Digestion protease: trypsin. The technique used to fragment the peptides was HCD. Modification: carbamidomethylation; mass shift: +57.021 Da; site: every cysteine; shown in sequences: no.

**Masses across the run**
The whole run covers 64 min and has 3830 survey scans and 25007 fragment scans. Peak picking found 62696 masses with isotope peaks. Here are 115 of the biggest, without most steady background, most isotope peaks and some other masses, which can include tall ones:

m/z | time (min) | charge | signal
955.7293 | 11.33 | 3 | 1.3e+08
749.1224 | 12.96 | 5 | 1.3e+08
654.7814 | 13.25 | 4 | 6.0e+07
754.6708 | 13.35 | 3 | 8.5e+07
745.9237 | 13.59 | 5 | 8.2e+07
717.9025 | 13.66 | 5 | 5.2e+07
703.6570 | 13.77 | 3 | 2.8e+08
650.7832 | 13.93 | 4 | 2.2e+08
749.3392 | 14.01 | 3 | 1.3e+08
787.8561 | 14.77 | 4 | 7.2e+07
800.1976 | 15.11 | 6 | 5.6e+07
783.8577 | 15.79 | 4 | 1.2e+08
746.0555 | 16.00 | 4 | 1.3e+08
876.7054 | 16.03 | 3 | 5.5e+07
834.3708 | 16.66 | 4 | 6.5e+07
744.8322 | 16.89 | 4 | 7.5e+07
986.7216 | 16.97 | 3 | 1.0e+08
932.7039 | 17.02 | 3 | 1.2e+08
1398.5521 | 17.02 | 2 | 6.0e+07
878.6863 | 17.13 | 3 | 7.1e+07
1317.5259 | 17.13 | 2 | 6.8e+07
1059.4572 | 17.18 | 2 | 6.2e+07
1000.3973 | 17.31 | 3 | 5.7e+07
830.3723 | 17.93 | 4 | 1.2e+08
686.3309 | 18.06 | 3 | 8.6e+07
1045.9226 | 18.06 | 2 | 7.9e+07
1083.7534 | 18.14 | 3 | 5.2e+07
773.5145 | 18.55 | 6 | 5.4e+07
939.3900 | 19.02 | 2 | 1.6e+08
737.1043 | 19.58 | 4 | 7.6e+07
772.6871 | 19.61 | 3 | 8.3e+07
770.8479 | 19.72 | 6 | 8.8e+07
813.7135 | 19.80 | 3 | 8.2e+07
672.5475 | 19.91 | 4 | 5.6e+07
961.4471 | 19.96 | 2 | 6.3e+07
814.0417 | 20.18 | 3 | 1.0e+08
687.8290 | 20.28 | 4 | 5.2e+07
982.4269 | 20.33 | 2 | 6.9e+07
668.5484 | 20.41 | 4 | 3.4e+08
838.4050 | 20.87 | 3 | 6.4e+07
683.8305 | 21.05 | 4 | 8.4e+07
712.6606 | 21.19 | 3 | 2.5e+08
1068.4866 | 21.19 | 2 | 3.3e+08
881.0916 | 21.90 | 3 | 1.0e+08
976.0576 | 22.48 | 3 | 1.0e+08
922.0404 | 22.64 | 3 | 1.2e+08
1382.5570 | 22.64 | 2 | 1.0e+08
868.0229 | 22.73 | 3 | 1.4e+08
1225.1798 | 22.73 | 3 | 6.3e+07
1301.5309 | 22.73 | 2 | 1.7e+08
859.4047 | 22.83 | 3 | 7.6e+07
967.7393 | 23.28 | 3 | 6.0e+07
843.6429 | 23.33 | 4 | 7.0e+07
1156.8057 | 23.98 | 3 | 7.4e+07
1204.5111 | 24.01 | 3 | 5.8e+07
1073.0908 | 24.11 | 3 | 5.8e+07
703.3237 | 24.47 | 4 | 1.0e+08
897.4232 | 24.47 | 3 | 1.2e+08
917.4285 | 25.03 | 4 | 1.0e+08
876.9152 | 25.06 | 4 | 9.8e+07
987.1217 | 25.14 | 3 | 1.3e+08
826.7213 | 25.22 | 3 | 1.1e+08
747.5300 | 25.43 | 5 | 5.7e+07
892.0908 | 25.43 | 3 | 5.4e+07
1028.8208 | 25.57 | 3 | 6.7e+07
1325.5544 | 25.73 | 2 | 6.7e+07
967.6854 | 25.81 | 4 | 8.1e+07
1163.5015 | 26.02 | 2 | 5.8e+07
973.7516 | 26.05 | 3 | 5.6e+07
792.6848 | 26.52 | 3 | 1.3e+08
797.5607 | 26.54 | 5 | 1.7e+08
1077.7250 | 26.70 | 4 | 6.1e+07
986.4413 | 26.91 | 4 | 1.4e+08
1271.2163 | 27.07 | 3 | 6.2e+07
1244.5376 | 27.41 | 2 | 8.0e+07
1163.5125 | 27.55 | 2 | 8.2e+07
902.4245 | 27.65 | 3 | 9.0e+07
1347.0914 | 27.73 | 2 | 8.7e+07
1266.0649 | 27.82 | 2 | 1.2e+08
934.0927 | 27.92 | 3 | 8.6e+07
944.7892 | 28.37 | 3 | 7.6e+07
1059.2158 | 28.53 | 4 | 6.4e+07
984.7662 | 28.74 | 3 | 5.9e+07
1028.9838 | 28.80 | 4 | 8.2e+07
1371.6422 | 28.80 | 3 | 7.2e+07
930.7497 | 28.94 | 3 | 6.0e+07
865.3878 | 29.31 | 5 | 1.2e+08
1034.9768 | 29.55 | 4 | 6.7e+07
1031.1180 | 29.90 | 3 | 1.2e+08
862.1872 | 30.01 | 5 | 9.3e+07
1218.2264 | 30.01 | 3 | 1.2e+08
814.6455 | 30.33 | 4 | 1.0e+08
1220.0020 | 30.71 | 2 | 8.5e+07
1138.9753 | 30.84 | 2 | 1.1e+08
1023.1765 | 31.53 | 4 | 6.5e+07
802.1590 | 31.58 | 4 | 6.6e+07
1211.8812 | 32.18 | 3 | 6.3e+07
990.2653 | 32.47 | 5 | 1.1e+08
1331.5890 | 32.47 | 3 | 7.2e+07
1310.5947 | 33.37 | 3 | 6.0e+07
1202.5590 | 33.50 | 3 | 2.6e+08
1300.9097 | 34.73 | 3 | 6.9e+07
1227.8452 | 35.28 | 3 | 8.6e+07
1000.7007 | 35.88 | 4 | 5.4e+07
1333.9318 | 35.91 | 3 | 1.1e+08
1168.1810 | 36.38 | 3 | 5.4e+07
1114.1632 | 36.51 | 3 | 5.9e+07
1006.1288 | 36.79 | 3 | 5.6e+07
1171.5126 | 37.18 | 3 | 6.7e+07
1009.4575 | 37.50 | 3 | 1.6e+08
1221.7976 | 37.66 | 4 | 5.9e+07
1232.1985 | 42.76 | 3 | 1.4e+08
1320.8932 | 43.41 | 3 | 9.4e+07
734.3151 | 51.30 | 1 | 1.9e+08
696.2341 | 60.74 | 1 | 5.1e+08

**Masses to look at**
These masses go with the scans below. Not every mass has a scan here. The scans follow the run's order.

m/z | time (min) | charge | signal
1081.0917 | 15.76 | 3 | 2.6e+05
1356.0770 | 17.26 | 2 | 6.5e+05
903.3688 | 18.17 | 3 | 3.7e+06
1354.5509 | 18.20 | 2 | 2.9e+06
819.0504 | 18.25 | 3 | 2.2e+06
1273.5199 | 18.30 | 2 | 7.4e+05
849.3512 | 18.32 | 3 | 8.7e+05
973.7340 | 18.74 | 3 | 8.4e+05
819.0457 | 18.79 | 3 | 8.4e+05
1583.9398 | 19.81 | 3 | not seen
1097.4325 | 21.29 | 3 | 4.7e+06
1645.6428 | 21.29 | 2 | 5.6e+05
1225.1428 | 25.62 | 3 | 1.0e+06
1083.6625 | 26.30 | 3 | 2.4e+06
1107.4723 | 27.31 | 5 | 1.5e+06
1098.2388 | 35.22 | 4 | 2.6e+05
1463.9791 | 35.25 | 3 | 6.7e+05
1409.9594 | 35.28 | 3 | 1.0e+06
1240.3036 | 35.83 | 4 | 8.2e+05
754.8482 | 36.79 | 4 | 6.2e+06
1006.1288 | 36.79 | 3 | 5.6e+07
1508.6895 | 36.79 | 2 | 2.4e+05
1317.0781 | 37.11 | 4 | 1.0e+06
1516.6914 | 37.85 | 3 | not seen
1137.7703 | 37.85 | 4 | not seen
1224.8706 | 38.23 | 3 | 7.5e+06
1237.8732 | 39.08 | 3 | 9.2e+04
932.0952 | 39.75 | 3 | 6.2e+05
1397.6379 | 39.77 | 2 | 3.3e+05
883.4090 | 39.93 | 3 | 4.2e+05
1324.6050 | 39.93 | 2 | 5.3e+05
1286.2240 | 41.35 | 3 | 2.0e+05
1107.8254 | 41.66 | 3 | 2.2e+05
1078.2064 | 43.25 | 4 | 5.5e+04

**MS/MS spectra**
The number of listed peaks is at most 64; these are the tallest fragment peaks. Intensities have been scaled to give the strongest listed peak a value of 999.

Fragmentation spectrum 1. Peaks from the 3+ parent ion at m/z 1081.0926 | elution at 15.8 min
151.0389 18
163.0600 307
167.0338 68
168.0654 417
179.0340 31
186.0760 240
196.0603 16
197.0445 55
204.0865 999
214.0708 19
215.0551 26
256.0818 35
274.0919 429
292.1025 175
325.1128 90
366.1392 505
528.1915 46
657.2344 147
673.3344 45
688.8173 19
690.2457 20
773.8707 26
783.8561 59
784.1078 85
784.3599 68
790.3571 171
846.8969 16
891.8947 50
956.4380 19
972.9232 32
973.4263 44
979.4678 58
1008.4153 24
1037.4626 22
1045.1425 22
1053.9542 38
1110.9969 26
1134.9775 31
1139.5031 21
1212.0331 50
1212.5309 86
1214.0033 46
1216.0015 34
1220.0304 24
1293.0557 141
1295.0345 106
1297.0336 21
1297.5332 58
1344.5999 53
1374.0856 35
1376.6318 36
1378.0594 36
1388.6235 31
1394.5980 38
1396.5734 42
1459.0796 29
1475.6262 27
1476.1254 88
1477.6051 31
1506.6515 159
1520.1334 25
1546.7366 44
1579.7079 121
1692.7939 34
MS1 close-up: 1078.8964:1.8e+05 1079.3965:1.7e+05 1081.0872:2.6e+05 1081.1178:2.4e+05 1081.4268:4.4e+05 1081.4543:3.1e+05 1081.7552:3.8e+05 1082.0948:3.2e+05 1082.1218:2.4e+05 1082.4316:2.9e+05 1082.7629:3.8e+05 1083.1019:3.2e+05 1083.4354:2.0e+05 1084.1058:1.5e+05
Call: unknown

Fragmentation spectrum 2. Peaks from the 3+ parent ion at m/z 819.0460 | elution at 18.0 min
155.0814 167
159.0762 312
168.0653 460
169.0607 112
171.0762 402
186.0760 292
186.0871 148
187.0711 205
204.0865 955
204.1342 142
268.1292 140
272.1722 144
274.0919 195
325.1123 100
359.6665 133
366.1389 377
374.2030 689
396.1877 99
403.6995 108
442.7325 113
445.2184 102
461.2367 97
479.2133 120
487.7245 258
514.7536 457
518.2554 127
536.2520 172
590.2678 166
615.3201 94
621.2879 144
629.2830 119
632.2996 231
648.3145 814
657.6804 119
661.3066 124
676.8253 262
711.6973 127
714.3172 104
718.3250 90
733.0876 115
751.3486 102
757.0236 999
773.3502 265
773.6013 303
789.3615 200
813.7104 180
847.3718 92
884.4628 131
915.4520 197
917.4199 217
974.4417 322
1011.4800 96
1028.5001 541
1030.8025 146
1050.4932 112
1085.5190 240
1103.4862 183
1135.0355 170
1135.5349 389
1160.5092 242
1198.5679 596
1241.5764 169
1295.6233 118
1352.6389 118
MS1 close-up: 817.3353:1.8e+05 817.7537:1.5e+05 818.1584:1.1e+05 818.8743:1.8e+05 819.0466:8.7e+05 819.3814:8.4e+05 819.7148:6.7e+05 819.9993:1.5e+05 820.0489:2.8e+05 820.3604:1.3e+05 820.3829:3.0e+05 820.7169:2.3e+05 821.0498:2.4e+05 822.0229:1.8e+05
Call: GEP[+15.9949]GPQGHAGAQGPP[+15.9949]GP[+15.9949]P[+15.9949]GINGSP[+15.9949]GGK
Match probability: 70%
Fragment assignments: internal-GP 155.0814, a2 159.0762, b2-H2O 169.0607, internal-P[+15.9949]G 171.0762, internal-QG 186.0871, b2 187.0711, y2 204.1342, internal-P[+15.9949]GP 268.1292, y4 374.2030, internal-P[+15.9949]GPQ 396.1877, y5 461.2367, b11-H2O^2 479.2133, y11^2 514.7536, y6 518.2554, internal-P[+15.9949]GPQGH 590.2678, b14^2 629.2830, y7 632.2996, y14^2 648.3145, y15^2 676.8253, b16^2 714.3172, y25^3 757.0236, b9 847.3718, y10 915.4520, y11-NH3 1011.4800, y11 1028.5001, y12 1085.5190, b12 1103.4862, y25^2 1135.0355, y25^2 13C 1135.5349, b13 1160.5092, y13 1198.5679, y14 1295.6233, y15 1352.6389

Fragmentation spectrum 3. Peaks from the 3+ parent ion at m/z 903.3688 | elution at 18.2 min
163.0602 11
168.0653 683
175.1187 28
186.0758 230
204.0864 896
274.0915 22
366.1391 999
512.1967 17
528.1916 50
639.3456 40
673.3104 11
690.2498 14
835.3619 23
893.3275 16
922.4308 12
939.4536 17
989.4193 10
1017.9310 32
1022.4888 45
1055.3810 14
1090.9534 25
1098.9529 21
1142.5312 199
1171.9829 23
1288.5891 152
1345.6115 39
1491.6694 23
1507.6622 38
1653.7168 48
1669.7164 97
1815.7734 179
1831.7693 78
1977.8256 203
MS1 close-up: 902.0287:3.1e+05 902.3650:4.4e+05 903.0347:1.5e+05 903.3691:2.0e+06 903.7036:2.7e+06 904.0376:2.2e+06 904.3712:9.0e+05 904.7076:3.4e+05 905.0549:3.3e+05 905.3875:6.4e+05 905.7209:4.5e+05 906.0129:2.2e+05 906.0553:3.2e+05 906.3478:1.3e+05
Call: AN[+1768.6395]DTSYIR
Match probability: 90%
Fragment assignments: HexNAc-2H2O oxonium 168.0653, y1 175.1187, HexNAc-H2O oxonium 186.0758, HexNAc oxonium 204.0864, HexHexNAc oxonium 366.1391, HexHexNAcFuc oxonium 512.1967, Hex2HexNAc oxonium 528.1916, y5 639.3456, Y2^2 673.3104, Y4^2 835.3619, Y0 939.4536, Y1 1142.5312, Y1+Fuc 1288.5891, Y2 1345.6115, Y2+Fuc 1491.6694, Y3 1507.6622, Y4 1669.7164, Y5 1831.7693

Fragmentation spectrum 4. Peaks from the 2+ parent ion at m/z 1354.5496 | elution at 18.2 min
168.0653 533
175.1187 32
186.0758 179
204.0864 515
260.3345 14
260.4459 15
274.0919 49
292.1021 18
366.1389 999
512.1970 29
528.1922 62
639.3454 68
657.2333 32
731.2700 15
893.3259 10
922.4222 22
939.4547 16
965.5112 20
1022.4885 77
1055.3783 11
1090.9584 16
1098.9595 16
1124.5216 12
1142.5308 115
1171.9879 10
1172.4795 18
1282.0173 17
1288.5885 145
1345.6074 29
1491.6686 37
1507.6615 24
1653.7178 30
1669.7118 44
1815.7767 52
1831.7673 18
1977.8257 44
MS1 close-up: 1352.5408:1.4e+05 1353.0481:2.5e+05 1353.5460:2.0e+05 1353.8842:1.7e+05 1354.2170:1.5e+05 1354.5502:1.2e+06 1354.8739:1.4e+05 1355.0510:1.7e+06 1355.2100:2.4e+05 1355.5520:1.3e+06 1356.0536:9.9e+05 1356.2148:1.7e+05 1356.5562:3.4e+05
Call: ANDTSYIR, glycosylated (about 1769 Da of glycan, composition uncertain)
Match probability: 90%
Fragment assignments: HexNAc-2H2O oxonium 168.0653, y1 175.1187, HexNAc-H2O oxonium 186.0758, HexNAc oxonium 204.0864, HexHexNAc oxonium 366.1389, HexHexNAcFuc oxonium 512.1970, Hex2HexNAc oxonium 528.1922, y5 639.3454, Y0 939.4547, Y1 1142.5308, Y1+Fuc 1288.5885, Y2 1345.6074, Y2+Fuc 1491.6686, Y3 1507.6615, Y4 1669.7118, Y5 1831.7673

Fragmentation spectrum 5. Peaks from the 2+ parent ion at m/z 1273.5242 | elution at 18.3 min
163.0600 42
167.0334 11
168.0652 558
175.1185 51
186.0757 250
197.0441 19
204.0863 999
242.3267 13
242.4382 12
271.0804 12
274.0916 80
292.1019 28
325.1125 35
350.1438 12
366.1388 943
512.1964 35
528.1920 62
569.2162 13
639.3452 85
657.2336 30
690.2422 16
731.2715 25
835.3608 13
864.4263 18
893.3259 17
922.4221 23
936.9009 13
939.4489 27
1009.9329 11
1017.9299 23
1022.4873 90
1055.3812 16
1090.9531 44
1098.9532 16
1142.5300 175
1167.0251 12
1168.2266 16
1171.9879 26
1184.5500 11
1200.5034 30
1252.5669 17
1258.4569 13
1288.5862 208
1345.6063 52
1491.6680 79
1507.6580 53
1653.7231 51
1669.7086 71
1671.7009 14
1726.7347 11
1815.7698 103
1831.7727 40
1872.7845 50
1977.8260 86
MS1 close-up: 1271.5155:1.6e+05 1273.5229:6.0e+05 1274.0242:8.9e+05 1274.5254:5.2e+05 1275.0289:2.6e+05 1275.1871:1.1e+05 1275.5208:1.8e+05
Call: ANDTSYIR, glycosylated (about 1607 Da of glycan, composition uncertain)
Match probability: 90%
Fragment assignments: HexNAc-2H2O oxonium 168.0652, y1 175.1185, HexNAc-H2O oxonium 186.0757, HexNAc oxonium 204.0863, HexHexNAc oxonium 366.1388, HexHexNAcFuc oxonium 512.1964, Hex2HexNAc oxonium 528.1920, y5 639.3452, Y4^2 835.3608, Y0 939.4489, Y1 1142.5300, Y1+Fuc 1288.5862, Y2 1345.6063, Y2+Fuc 1491.6680, Y3 1507.6580, Y4 1669.7086, Y5 1831.7727

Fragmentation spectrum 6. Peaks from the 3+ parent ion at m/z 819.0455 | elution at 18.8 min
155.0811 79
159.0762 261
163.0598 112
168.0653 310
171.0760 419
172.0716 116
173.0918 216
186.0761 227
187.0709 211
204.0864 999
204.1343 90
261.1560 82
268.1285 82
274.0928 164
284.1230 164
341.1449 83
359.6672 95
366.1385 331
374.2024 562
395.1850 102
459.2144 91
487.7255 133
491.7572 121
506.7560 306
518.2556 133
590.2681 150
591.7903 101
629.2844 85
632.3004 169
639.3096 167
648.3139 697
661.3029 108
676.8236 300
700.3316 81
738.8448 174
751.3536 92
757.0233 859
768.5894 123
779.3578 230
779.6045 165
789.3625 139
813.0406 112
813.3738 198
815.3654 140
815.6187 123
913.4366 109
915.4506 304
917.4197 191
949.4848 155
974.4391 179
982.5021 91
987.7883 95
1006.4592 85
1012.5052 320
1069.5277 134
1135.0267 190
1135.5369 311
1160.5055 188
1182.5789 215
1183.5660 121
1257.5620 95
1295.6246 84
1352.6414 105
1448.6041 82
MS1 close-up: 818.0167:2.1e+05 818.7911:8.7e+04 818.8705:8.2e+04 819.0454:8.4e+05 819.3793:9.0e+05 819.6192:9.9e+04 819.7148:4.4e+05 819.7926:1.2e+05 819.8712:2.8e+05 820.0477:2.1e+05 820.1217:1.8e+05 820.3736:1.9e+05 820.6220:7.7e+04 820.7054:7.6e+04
Call: none found

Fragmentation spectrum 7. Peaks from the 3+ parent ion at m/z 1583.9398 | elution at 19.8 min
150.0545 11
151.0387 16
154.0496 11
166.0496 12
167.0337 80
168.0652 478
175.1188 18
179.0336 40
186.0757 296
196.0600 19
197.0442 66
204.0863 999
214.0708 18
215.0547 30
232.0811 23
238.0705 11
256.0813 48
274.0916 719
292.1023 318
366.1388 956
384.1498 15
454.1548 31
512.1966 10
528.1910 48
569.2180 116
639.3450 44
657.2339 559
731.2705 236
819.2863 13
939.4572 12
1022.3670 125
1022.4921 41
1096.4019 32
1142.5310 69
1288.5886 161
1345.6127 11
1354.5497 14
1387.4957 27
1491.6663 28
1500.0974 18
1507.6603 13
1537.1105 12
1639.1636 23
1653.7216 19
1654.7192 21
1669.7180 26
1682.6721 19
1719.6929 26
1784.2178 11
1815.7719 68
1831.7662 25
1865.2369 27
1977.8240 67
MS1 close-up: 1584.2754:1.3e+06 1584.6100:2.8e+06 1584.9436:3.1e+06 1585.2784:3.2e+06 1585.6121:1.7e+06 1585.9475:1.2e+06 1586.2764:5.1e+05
Call: ANDTSYIR plus an N-glycan near 3809 Da; its composition is open, taking the precursor as the M+1 isotope peak
Match probability: 90%
Fragment assignments: HexNAc-2H2O oxonium 168.0652, y1 175.1188, HexNAc-H2O oxonium 186.0757, HexNAc oxonium 204.0863, NeuAc-H2O oxonium 274.0916, NeuAc oxonium 292.1023, HexHexNAc oxonium 366.1388, b4-H2O 384.1498, HexHexNAcFuc oxonium 512.1966, Hex2HexNAc oxonium 528.1910, y5 639.3450, HexHexNAcNeuAc oxonium 657.2339, Y0 939.4572, Y1 1142.5310, Y1+Fuc 1288.5886, Y2 1345.6127, Y2+Fuc 1491.6663, Y3 1507.6603, Y4 1669.7180, Y5 1831.7662

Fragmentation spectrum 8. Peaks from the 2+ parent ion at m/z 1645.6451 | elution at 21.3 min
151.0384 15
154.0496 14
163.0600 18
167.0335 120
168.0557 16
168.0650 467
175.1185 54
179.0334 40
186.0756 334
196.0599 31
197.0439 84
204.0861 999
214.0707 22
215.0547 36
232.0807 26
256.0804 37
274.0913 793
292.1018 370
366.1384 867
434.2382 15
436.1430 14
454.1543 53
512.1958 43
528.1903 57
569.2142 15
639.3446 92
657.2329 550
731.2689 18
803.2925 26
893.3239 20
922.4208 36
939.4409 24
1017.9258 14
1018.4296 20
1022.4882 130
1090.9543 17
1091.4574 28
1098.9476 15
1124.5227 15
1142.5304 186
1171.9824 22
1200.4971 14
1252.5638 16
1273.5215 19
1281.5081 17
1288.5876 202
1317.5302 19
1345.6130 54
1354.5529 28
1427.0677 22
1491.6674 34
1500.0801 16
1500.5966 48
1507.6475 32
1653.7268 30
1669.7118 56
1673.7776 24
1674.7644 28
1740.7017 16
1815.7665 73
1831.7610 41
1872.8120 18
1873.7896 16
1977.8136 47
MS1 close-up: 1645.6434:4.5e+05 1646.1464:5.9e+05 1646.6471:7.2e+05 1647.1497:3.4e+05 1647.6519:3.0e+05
Call: AN[+2350.8304]DTSYIR
Match probability: 90%
Fragment assignments: HexNAc-2H2O oxonium 168.0650, y1 175.1185, HexNAc-H2O oxonium 186.0756, HexNAc oxonium 204.0861, NeuAc-H2O oxonium 274.0913, NeuAc oxonium 292.1018, HexHexNAc oxonium 366.1384, y3-NH3 434.2382, HexHexNAcFuc oxonium 512.1958, Hex2HexNAc oxonium 528.1903, y5 639.3446, HexHexNAcNeuAc oxonium 657.2329, Y0 939.4409, Y1 1142.5304, Y1+Fuc 1288.5876, Y2 1345.6130, Y2+Fuc 1491.6674, Y3 1507.6475, Y4 1669.7118, Y5 1831.7610

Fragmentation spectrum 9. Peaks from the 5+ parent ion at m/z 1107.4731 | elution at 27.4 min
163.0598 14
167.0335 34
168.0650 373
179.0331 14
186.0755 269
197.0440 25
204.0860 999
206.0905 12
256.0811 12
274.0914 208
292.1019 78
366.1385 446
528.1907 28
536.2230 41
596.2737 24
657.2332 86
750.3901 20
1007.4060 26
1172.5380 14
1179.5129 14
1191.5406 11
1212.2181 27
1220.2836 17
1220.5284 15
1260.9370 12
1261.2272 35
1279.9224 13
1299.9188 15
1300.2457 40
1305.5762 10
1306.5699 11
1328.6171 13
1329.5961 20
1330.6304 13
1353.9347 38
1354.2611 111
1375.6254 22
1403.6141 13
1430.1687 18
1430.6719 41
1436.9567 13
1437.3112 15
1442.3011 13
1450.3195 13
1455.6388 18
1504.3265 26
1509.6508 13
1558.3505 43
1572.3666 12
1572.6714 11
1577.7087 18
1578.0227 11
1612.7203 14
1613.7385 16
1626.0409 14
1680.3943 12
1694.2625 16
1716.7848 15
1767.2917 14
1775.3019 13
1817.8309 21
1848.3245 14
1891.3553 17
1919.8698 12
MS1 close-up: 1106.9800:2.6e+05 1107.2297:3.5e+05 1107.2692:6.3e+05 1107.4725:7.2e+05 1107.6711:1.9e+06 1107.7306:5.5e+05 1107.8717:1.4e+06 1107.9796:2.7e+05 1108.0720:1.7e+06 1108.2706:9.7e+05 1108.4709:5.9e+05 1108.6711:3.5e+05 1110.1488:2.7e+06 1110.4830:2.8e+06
Call: none found

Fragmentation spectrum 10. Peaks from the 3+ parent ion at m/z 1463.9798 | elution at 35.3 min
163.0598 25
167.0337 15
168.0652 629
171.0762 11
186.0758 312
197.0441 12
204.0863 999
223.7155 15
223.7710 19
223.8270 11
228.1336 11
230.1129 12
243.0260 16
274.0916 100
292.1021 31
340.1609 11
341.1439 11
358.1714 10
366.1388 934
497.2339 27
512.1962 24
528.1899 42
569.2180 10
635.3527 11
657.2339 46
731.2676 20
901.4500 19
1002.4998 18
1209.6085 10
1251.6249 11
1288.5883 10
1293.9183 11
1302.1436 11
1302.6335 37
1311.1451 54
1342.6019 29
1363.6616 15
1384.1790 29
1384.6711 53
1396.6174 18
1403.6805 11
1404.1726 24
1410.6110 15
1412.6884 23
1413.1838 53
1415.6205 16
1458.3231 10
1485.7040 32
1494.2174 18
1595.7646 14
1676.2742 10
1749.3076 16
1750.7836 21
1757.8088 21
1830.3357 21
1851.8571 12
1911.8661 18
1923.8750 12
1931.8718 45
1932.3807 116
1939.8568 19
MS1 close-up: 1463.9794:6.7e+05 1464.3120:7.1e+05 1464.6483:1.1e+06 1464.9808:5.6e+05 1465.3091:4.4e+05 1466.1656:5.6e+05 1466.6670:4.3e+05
Call: QTQVGIVQYGENVTHEFNLNK plus an N-glycan near 1972 Da; its composition is open
Match probability: 90%
Fragment assignments: HexNAc-2H2O oxonium 168.0652, HexNAc-H2O oxonium 186.0758, HexNAc oxonium 204.0863, internal-QV 228.1336, b2 230.1129, b3-H2O 340.1609, b3-NH3 341.1439, b3 358.1714, HexHexNAc oxonium 366.1388, b5-NH3 497.2339, HexHexNAcFuc oxonium 512.1962, Hex2HexNAc oxonium 528.1899, y5 635.3527, y7 901.4500, y8 1002.4998, Y0^2 1209.6085, Y1^2 1311.1451, Y1+Fuc^2 1384.1790, Y1+Fuc^2 13C 1384.6711, Y2^2 1412.6884, Y2^2 13C 1413.1838, Y2+Fuc^2 1485.7040

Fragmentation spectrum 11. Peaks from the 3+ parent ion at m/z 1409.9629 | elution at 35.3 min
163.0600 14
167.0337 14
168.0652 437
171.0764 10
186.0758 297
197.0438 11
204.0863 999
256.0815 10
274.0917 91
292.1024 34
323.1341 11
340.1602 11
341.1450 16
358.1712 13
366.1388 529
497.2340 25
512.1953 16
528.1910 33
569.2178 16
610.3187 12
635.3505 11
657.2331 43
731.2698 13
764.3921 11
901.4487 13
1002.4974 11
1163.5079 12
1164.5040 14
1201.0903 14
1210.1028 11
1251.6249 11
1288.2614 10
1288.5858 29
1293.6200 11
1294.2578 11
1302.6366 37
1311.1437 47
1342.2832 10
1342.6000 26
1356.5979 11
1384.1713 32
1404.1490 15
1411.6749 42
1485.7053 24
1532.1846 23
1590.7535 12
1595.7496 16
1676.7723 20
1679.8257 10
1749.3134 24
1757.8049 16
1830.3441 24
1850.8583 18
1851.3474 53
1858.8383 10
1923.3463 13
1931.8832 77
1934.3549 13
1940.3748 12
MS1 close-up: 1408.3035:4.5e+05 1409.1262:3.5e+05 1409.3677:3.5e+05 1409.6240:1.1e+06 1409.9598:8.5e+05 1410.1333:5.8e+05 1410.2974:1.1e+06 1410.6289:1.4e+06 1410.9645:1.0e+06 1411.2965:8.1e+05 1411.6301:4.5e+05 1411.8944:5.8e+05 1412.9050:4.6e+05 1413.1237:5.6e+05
Call: QTQVGIVQYGENVTHEFNLNK, glycosylated (about 1810 Da of glycan, composition uncertain)
Match probability: 90%
Fragment assignments: HexNAc-2H2O oxonium 168.0652, HexNAc-H2O oxonium 186.0758, HexNAc oxonium 204.0863, b3-H2O 340.1602, b3-NH3 341.1450, b3 358.1712, HexHexNAc oxonium 366.1388, b5-NH3 497.2340, HexHexNAcFuc oxonium 512.1953, Hex2HexNAc oxonium 528.1910, b6-NH3 610.3187, y5 635.3505, y6 764.3921, y7 901.4487, y8 1002.4974, Y1^2 1311.1437, Y1+Fuc^2 1384.1713, Y2+Fuc^2 1485.7053

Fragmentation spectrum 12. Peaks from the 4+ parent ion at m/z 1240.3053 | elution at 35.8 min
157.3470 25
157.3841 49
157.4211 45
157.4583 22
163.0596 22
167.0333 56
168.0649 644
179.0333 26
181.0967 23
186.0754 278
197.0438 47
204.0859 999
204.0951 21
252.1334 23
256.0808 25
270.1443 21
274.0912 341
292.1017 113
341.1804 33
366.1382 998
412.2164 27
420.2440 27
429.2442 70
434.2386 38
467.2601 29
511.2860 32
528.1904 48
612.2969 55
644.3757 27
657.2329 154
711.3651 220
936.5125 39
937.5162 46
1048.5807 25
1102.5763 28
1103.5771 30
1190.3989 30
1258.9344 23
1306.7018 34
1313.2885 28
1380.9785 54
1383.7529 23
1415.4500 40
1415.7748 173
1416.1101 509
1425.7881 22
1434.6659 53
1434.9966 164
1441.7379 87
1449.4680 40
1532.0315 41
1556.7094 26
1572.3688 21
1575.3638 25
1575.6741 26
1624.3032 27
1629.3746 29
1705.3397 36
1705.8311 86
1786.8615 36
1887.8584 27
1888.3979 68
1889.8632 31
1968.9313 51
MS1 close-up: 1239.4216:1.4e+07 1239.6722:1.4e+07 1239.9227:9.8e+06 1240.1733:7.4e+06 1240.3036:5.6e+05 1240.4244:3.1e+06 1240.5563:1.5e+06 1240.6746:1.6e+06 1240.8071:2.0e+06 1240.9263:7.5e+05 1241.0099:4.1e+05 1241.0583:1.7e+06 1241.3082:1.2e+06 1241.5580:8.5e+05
Call: no reliable match

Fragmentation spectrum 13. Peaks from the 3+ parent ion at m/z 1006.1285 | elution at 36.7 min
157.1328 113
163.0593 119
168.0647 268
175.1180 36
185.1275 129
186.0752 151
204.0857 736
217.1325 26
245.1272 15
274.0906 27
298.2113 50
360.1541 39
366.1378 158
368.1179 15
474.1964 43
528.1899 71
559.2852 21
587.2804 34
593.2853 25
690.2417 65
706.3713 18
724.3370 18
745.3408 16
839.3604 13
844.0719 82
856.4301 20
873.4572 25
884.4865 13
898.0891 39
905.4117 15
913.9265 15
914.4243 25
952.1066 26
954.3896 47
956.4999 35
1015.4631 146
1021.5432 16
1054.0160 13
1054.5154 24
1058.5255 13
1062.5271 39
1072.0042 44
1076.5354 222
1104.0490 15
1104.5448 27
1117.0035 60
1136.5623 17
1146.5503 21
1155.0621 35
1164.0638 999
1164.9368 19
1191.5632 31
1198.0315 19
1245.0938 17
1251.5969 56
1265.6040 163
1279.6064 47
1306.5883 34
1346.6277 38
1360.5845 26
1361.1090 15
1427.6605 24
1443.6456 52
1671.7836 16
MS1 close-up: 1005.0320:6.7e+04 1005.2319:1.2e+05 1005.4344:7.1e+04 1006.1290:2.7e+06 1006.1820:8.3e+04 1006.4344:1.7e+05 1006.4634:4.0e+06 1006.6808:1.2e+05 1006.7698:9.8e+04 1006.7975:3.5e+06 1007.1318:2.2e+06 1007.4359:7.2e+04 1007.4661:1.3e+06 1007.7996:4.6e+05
Call: ALLPFDNLHDDPCLLTN[+892.3172]R
Match probability: 90%
Fragment assignments: a2 157.1328, HexNAc-2H2O oxonium 168.0647, y1 175.1180, b2 185.1275, HexNAc-H2O oxonium 186.0752, HexNAc oxonium 204.0857, internal-PF-CO 217.1325, internal-PF 245.1272, b3 298.2113, internal-PFD 360.1541, HexHexNAc oxonium 366.1378, internal-HDD 368.1179, internal-PFDN 474.1964, Hex2HexNAc oxonium 528.1899, internal-PFDNL 587.2804, internal-PFDNLH 724.3370, Y2^3 844.0719, y7-NH3 856.4301, y7 873.4572, b8 884.4865, Y3^3 898.0891, y15-NH3^2 905.4117, y15^2 913.9265, y15^2 13C 914.4243, Y4^3 952.1066, b9 1021.5432, Y0^2 1062.5271, b10 1136.5623, Y1^2 1164.0638, b11 1251.5969, Y2^2 1265.6040, Y3^2 1346.6277, Y4^2 1427.6605

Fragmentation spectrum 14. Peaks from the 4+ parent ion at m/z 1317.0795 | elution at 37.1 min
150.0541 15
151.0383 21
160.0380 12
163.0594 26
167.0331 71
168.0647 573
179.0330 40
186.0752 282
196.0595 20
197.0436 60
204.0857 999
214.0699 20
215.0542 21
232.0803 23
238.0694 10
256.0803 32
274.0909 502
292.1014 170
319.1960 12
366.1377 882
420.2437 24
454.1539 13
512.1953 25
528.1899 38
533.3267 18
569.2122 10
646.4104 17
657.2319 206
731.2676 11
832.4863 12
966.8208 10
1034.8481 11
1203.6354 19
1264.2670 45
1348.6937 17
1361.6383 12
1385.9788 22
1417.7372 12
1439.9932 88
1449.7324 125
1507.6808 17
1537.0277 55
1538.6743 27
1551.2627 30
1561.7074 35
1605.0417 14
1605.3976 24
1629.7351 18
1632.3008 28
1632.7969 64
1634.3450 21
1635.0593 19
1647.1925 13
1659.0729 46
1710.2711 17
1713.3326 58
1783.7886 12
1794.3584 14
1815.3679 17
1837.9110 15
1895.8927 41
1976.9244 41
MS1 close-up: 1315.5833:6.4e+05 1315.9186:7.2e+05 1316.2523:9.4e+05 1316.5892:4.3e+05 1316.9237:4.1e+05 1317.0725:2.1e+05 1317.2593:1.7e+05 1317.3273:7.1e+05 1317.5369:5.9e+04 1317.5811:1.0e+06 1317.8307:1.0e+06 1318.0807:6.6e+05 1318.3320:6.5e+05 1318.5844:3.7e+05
Call: M[+15.9949]VSHHNLTTGATLINEQWLLTTAK with an N-glycan of about 2570 Da, composition not settled
Match probability: 90%
Fragment assignments: HexNAc-2H2O oxonium 168.0647, HexNAc-H2O oxonium 186.0752, HexNAc oxonium 204.0857, NeuAc-H2O oxonium 274.0909, NeuAc oxonium 292.1014, y3 319.1960, HexHexNAc oxonium 366.1377, y4 420.2437, Hex2HexNAc oxonium 528.1899, y5 533.3267, y6 646.4104, HexHexNAcNeuAc oxonium 657.2319, y7 832.4863, Y1^3 966.8208, y10 1203.6354, Y1^2 1449.7324, Y2^2 1551.2627, Y3^2 1632.3008, Y3^2 13C 1632.7969, Y4^2 1713.3326, Y5^2 1794.3584

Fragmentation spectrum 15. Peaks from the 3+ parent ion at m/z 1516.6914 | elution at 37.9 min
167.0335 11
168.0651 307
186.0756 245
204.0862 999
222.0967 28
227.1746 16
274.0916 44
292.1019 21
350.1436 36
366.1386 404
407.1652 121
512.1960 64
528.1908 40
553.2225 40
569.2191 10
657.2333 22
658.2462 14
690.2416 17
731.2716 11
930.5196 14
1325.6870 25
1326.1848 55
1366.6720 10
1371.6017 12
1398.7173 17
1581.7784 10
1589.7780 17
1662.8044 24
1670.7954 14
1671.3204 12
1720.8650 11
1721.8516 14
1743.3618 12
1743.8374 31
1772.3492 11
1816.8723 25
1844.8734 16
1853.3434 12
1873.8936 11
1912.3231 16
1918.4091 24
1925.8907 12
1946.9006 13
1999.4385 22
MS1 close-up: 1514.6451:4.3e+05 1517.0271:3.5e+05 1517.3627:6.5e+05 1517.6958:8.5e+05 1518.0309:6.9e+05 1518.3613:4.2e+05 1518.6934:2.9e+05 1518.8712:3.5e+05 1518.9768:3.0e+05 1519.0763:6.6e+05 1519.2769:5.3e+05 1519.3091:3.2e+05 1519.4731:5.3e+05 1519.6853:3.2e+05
Call: unknown

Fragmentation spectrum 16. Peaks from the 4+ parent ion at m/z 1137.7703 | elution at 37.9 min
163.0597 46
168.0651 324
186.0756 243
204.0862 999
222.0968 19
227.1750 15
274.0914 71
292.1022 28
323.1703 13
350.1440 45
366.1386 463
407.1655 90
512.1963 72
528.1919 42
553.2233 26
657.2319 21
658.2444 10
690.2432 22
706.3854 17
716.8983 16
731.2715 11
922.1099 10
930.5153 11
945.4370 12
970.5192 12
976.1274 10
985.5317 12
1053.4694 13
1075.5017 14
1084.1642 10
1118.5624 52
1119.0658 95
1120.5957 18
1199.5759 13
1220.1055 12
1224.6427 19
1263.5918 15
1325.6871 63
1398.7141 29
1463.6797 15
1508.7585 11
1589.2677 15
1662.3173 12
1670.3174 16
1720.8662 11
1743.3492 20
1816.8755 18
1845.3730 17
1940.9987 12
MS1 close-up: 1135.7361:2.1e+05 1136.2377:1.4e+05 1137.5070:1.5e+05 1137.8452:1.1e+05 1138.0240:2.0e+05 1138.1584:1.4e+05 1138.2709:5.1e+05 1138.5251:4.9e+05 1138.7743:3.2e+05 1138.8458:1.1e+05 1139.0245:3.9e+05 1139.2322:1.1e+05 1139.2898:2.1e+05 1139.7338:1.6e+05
Call: no peptide assigned

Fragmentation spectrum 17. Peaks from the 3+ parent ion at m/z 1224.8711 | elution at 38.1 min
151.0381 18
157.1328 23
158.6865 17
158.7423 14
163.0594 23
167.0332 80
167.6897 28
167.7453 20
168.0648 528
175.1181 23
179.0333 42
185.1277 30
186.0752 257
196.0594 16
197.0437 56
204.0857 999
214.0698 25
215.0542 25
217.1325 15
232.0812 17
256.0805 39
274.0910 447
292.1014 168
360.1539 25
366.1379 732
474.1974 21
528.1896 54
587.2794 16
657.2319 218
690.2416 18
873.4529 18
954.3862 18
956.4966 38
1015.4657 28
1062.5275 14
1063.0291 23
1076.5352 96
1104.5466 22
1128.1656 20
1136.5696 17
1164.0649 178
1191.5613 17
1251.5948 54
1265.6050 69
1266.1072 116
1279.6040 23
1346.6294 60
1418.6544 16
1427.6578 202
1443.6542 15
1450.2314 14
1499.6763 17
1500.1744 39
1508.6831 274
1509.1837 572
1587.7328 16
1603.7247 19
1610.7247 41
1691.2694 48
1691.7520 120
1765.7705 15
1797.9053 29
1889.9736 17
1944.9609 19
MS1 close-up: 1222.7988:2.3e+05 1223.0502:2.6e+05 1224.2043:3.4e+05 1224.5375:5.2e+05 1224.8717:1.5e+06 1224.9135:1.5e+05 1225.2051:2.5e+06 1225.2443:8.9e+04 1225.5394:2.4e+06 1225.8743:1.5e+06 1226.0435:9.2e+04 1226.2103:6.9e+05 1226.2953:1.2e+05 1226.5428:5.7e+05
Call: ALLPFDNLHDDPCLLTNR, glycosylated (about 1549 Da of glycan, composition uncertain)
Match probability: 90%
Fragment assignments: a2 157.1328, HexNAc-2H2O oxonium 168.0648, y1 175.1181, b2 185.1277, HexNAc-H2O oxonium 186.0752, HexNAc oxonium 204.0857, NeuAc-H2O oxonium 274.0910, NeuAc oxonium 292.1014, internal-PFD 360.1539, HexHexNAc oxonium 366.1379, internal-PFDN 474.1974, Hex2HexNAc oxonium 528.1896, internal-PFDNL 587.2794, HexHexNAcNeuAc oxonium 657.2319, y7 873.4529, Y0^2 1062.5275, Y0^2 13C 1063.0291, b10 1136.5696, Y1^2 1164.0649, b11 1251.5948, Y2^2 1265.6050, Y2^2 13C 1266.1072, Y3^2 1346.6294, Y4^2 1427.6578, b13 1508.6831

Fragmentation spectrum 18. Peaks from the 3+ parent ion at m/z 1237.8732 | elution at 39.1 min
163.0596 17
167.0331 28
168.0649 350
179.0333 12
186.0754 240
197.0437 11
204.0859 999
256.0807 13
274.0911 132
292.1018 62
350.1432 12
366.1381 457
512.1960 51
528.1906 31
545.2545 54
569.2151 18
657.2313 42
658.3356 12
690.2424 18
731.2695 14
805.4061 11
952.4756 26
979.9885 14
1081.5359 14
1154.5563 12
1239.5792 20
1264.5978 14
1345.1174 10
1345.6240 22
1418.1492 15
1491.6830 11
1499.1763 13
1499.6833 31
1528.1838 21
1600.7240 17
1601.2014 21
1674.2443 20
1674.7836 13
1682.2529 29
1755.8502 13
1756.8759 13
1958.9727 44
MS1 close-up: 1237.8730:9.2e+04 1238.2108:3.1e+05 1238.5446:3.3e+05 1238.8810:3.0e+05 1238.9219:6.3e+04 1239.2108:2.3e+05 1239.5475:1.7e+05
Call: YLGNATAIFFLPDEGK plus an N-glycan near 1956 Da; its composition is open
Match probability: 90%
Fragment assignments: HexNAc-2H2O oxonium 168.0649, HexNAc-H2O oxonium 186.0754, HexNAc oxonium 204.0859, HexHexNAc oxonium 366.1381, HexHexNAcFuc oxonium 512.1960, Hex2HexNAc oxonium 528.1906, y5 545.2545, y6 658.3356, y7 805.4061, y8 952.4756, Y1^2 979.9885, b10-NH3 1081.5359, Y2+Fuc^2 1154.5563, Y1 1958.9727

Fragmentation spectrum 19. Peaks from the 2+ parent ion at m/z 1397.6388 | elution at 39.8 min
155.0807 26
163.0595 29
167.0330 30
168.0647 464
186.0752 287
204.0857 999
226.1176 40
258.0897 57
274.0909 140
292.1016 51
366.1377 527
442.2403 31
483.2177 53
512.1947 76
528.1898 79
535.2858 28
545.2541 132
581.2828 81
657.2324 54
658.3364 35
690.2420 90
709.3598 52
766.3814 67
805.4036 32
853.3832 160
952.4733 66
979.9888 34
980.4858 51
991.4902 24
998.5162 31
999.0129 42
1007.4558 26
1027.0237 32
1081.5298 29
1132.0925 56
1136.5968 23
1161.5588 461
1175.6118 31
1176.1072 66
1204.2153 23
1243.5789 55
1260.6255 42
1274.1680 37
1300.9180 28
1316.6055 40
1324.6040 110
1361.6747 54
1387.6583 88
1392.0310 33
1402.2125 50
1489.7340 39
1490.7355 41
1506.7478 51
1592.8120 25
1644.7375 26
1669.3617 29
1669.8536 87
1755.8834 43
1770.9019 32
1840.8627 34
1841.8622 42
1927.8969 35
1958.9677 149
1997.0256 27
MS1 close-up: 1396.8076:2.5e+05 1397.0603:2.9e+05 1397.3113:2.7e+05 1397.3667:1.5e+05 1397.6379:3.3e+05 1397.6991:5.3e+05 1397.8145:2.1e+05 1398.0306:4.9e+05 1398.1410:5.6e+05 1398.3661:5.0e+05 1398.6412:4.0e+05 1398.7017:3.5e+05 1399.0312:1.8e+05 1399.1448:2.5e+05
Call: YLGNATAIFFLPDEGK with an N-glycan of about 1038 Da, composition not settled
Match probability: 90%
Fragment assignments: HexNAc-2H2O oxonium 168.0647, HexNAc-H2O oxonium 186.0752, HexNAc oxonium 204.0857, HexHexNAc oxonium 366.1377, HexHexNAcFuc oxonium 512.1947, Hex2HexNAc oxonium 528.1898, y5 545.2541, y6 658.3364, y7 805.4036, y8 952.4733, Y1^2 979.9888, Y1^2 13C 980.4858, b10-NH3 1081.5298, y10 1136.5968, Y4^2 1243.5789, Y5^2 1324.6040, y15 1592.8120, Y0 1755.8834, Y1 1958.9677

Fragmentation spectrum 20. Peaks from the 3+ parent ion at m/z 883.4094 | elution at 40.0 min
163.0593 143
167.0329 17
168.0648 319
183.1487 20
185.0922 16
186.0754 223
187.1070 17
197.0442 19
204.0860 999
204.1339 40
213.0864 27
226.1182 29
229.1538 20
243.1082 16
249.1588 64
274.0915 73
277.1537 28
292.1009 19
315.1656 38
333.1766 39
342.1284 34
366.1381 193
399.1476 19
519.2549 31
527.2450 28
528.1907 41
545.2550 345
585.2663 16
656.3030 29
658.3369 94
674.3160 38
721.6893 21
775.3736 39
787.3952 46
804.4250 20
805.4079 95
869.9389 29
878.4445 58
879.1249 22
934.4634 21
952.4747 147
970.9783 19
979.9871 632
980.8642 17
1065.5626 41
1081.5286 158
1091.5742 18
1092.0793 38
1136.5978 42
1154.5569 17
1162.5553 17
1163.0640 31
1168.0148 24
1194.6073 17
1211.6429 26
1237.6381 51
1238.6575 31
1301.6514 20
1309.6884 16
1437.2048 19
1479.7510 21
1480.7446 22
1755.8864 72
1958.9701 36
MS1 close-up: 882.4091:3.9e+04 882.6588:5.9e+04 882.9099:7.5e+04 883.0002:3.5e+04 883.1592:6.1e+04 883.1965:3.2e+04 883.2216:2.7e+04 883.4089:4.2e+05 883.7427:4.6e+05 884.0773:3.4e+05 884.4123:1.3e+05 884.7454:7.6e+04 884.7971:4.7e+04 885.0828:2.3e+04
Call: YLGNATAIFFLPDEGK, glycosylated (about 892 Da of glycan, composition uncertain)
Match probability: 90%
Fragment assignments: HexNAc-2H2O oxonium 168.0648, internal-PD-CO 185.0922, HexNAc-H2O oxonium 186.0754, y2-NH3 187.1070, HexNAc oxonium 204.0860, y2 204.1339, internal-PD 213.0864, internal-GNA 243.1082, a2 249.1588, b2 277.1537, y3-H2O 315.1656, y3 333.1766, internal-PDE 342.1284, HexHexNAc oxonium 366.1381, internal-PDEG 399.1476, b5 519.2549, y5-H2O 527.2450, Hex2HexNAc oxonium 528.1907, y5 545.2550, y6 658.3369, b7-NH3 674.3160, Y3^3 775.3736, b8-NH3 787.3952, b8 804.4250, y7 805.4079, Y0^2 878.4445, b9-NH3 934.4634, y8 952.4747, Y1^2 979.9871, y9 1065.5626, b10-NH3 1081.5286, y10 1136.5978, Y3^2 1162.5553, Y3^2 13C 1163.0640, b11-NH3 1194.6073, b11 1211.6429, y11 1237.6381, y14 1479.7510, y14 13C 1480.7446, Y0 1755.8864, Y1 1958.9701

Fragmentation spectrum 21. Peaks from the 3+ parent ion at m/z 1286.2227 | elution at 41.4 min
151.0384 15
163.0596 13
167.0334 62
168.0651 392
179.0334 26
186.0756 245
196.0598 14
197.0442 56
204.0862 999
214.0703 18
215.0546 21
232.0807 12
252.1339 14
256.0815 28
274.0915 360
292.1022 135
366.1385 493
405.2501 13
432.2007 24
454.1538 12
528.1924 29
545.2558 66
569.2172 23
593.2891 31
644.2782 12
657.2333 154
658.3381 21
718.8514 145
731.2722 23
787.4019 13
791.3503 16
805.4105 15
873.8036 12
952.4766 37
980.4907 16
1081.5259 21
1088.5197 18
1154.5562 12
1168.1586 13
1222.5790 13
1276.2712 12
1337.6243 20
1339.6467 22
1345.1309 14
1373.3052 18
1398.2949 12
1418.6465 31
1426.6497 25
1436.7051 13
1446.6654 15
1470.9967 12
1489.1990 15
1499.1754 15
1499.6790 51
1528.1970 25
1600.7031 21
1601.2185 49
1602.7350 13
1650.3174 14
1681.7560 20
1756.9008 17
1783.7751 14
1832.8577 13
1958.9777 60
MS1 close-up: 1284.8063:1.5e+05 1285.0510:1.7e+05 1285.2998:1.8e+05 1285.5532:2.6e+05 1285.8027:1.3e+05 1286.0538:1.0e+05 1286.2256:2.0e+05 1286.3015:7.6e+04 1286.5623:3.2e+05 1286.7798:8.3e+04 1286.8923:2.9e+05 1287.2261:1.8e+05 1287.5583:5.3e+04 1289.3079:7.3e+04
Call: YLGN[+2100.7615]ATAIFFLPDEGK
Match probability: 90%
Fragment assignments: HexNAc-2H2O oxonium 168.0651, HexNAc-H2O oxonium 186.0756, HexNAc oxonium 204.0862, NeuAc-H2O oxonium 274.0915, NeuAc oxonium 292.1022, HexHexNAc oxonium 366.1385, Hex2HexNAc oxonium 528.1924, y5 545.2558, HexHexNAcNeuAc oxonium 657.2333, y6 658.3381, b8-NH3 787.4019, y7 805.4105, y8 952.4766, b10-NH3 1081.5259, Y2+Fuc^2 1154.5562, Y1 1958.9777

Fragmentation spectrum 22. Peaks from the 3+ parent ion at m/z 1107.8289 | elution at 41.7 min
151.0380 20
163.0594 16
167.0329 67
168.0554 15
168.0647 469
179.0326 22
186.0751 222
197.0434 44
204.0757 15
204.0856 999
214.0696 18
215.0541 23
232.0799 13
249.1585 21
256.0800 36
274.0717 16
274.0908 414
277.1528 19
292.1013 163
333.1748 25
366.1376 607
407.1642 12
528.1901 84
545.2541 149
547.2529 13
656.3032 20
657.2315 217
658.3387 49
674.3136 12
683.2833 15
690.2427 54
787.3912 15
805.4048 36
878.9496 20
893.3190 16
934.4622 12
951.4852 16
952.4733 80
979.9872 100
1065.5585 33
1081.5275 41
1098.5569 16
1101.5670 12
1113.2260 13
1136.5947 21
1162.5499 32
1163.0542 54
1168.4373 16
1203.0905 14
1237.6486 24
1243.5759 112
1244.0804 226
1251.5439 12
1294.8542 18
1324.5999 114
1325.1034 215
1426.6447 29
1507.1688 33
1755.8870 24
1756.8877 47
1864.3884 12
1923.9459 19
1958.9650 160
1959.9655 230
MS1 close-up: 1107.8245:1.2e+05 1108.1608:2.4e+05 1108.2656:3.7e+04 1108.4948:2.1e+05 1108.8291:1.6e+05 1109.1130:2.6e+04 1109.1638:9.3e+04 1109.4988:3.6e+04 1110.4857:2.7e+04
Call: YLGNATAIFFLPDEGK with an N-glycan of about 1566 Da, composition not settled
Match probability: 90%
Fragment assignments: HexNAc-2H2O oxonium 168.0647, HexNAc-H2O oxonium 186.0751, HexNAc oxonium 204.0856, a2 249.1585, b2 277.1528, y3 333.1748, HexHexNAc oxonium 366.1376, Hex2HexNAc oxonium 528.1901, y5 545.2541, y6 658.3387, b7-NH3 674.3136, b8-NH3 787.3912, y7 805.4048, b9-NH3 934.4622, b9 951.4852, y8 952.4733, Y1^2 979.9872, y9 1065.5585, b10-NH3 1081.5275, b10 1098.5569, y10 1136.5947, Y3^2 1162.5499, Y3^2 13C 1163.0542, y11 1237.6486, Y4^2 1243.5759, Y4^2 13C 1244.0804, Y5^2 1324.5999, Y5^2 13C 1325.1034, Y0 1755.8870, Y0 13C 1756.8877, Y1 1958.9650, Y1 13C 1959.9655

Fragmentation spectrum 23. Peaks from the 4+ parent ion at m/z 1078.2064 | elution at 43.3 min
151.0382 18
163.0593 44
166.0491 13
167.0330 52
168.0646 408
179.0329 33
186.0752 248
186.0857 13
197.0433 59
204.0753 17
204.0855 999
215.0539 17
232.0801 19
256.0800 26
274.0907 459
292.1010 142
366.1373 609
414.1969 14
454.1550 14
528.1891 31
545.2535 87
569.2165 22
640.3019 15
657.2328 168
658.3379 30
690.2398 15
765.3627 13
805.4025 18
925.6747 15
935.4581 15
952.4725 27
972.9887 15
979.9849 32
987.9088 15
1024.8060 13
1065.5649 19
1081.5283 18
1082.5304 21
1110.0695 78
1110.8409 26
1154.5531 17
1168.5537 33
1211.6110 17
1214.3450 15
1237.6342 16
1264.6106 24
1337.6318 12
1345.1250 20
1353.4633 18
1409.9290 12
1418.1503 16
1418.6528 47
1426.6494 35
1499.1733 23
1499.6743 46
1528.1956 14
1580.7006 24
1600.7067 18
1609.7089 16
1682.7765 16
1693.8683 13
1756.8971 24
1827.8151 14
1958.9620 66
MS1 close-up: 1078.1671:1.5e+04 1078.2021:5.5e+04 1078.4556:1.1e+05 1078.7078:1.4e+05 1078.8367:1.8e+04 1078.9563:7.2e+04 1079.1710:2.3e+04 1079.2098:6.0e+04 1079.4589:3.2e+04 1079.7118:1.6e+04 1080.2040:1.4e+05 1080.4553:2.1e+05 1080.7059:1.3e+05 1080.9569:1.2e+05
Call: YLGNATAIFFLPDEGK, glycosylated (about 2554 Da of glycan, composition uncertain)
Match probability: 90%
Fragment assignments: HexNAc-2H2O oxonium 168.0646, HexNAc-H2O oxonium 186.0752, internal-NA 186.0857, HexNAc oxonium 204.0855, NeuAc-H2O oxonium 274.0907, NeuAc oxonium 292.1010, HexHexNAc oxonium 366.1373, Hex2HexNAc oxonium 528.1891, y5 545.2535, HexHexNAcNeuAc oxonium 657.2328, y6 658.3379, y7 805.4025, y8-NH3 935.4581, y8 952.4725, Y1^2 979.9849, y9 1065.5649, b10-NH3 1081.5283, b10-NH3 13C 1082.5304, Y2+Fuc^2 1154.5531, y11 1237.6342, Y1 1958.9620

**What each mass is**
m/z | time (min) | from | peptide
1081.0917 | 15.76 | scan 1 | unassigned
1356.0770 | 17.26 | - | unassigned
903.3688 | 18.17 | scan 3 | AN[+1768.6395]DTSYIR
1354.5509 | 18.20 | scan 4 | ANDTSYIR plus an N-glycan near 1769 Da; its composition is open
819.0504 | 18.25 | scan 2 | GEP[+15.9949]GPQGHAGAQGPP[+15.9949]GP[+15.9949]P[+15.9949]GINGSP[+15.9949]GGK (uncertain)
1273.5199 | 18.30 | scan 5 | ANDTSYIR carrying about 1607 Da of N-glycan of unsettled composition
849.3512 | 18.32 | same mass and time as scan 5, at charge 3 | ANDTSYIR, glycosylated (about 1607 Da of glycan, composition uncertain)
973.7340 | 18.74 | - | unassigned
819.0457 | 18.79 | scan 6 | unassigned
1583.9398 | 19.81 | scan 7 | ANDTSYIR with an N-glycan of about 3809 Da, composition not settled, taking the precursor as the M+1 isotope peak
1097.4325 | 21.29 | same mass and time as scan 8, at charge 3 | AN[+2350.8304]DTSYIR
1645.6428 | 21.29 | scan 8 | AN[+2350.8304]DTSYIR
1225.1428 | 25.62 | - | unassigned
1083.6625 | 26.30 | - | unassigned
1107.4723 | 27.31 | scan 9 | unassigned
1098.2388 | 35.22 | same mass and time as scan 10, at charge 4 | QTQVGIVQYGENVTHEFNLNK with an N-glycan of about 1972 Da, composition not settled
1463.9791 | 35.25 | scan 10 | QTQVGIVQYGENVTHEFNLNK with an N-glycan of about 1972 Da, composition not settled
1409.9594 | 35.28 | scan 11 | QTQVGIVQYGENVTHEFNLNK, glycosylated (about 1810 Da of glycan, composition uncertain)
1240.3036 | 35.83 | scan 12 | unassigned
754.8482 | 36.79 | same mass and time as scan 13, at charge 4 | ALLPFDNLHDDPCLLTN[+892.3172]R
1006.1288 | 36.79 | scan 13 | ALLPFDNLHDDPCLLTN[+892.3172]R
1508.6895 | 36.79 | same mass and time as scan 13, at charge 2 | ALLPFDNLHDDPCLLTN[+892.3172]R
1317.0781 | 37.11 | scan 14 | M[+15.9949]VSHHNLTTGATLINEQWLLTTAK, glycosylated (about 2570 Da of glycan, composition uncertain)
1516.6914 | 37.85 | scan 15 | unassigned
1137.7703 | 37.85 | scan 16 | unassigned
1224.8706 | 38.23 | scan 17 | ALLPFDNLHDDPCLLTNR, glycosylated (about 1549 Da of glycan, composition uncertain)
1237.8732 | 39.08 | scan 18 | YLGNATAIFFLPDEGK, glycosylated (about 1956 Da of glycan, composition uncertain)
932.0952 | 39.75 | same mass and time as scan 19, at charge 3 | YLGNATAIFFLPDEGK, glycosylated (about 1038 Da of glycan, composition uncertain)
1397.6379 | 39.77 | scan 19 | YLGNATAIFFLPDEGK plus an N-glycan near 1038 Da; its composition is open
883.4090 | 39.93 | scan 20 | YLGNATAIFFLPDEGK, glycosylated (about 892 Da of glycan, composition uncertain)
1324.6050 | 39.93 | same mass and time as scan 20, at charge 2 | YLGNATAIFFLPDEGK, glycosylated (about 892 Da of glycan, composition uncertain)
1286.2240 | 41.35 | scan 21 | YLGN[+2100.7615]ATAIFFLPDEGK
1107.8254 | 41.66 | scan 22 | YLGNATAIFFLPDEGK carrying about 1566 Da of N-glycan of unsettled composition
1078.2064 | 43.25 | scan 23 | YLGNATAIFFLPDEGK plus an N-glycan near 2554 Da; its composition is open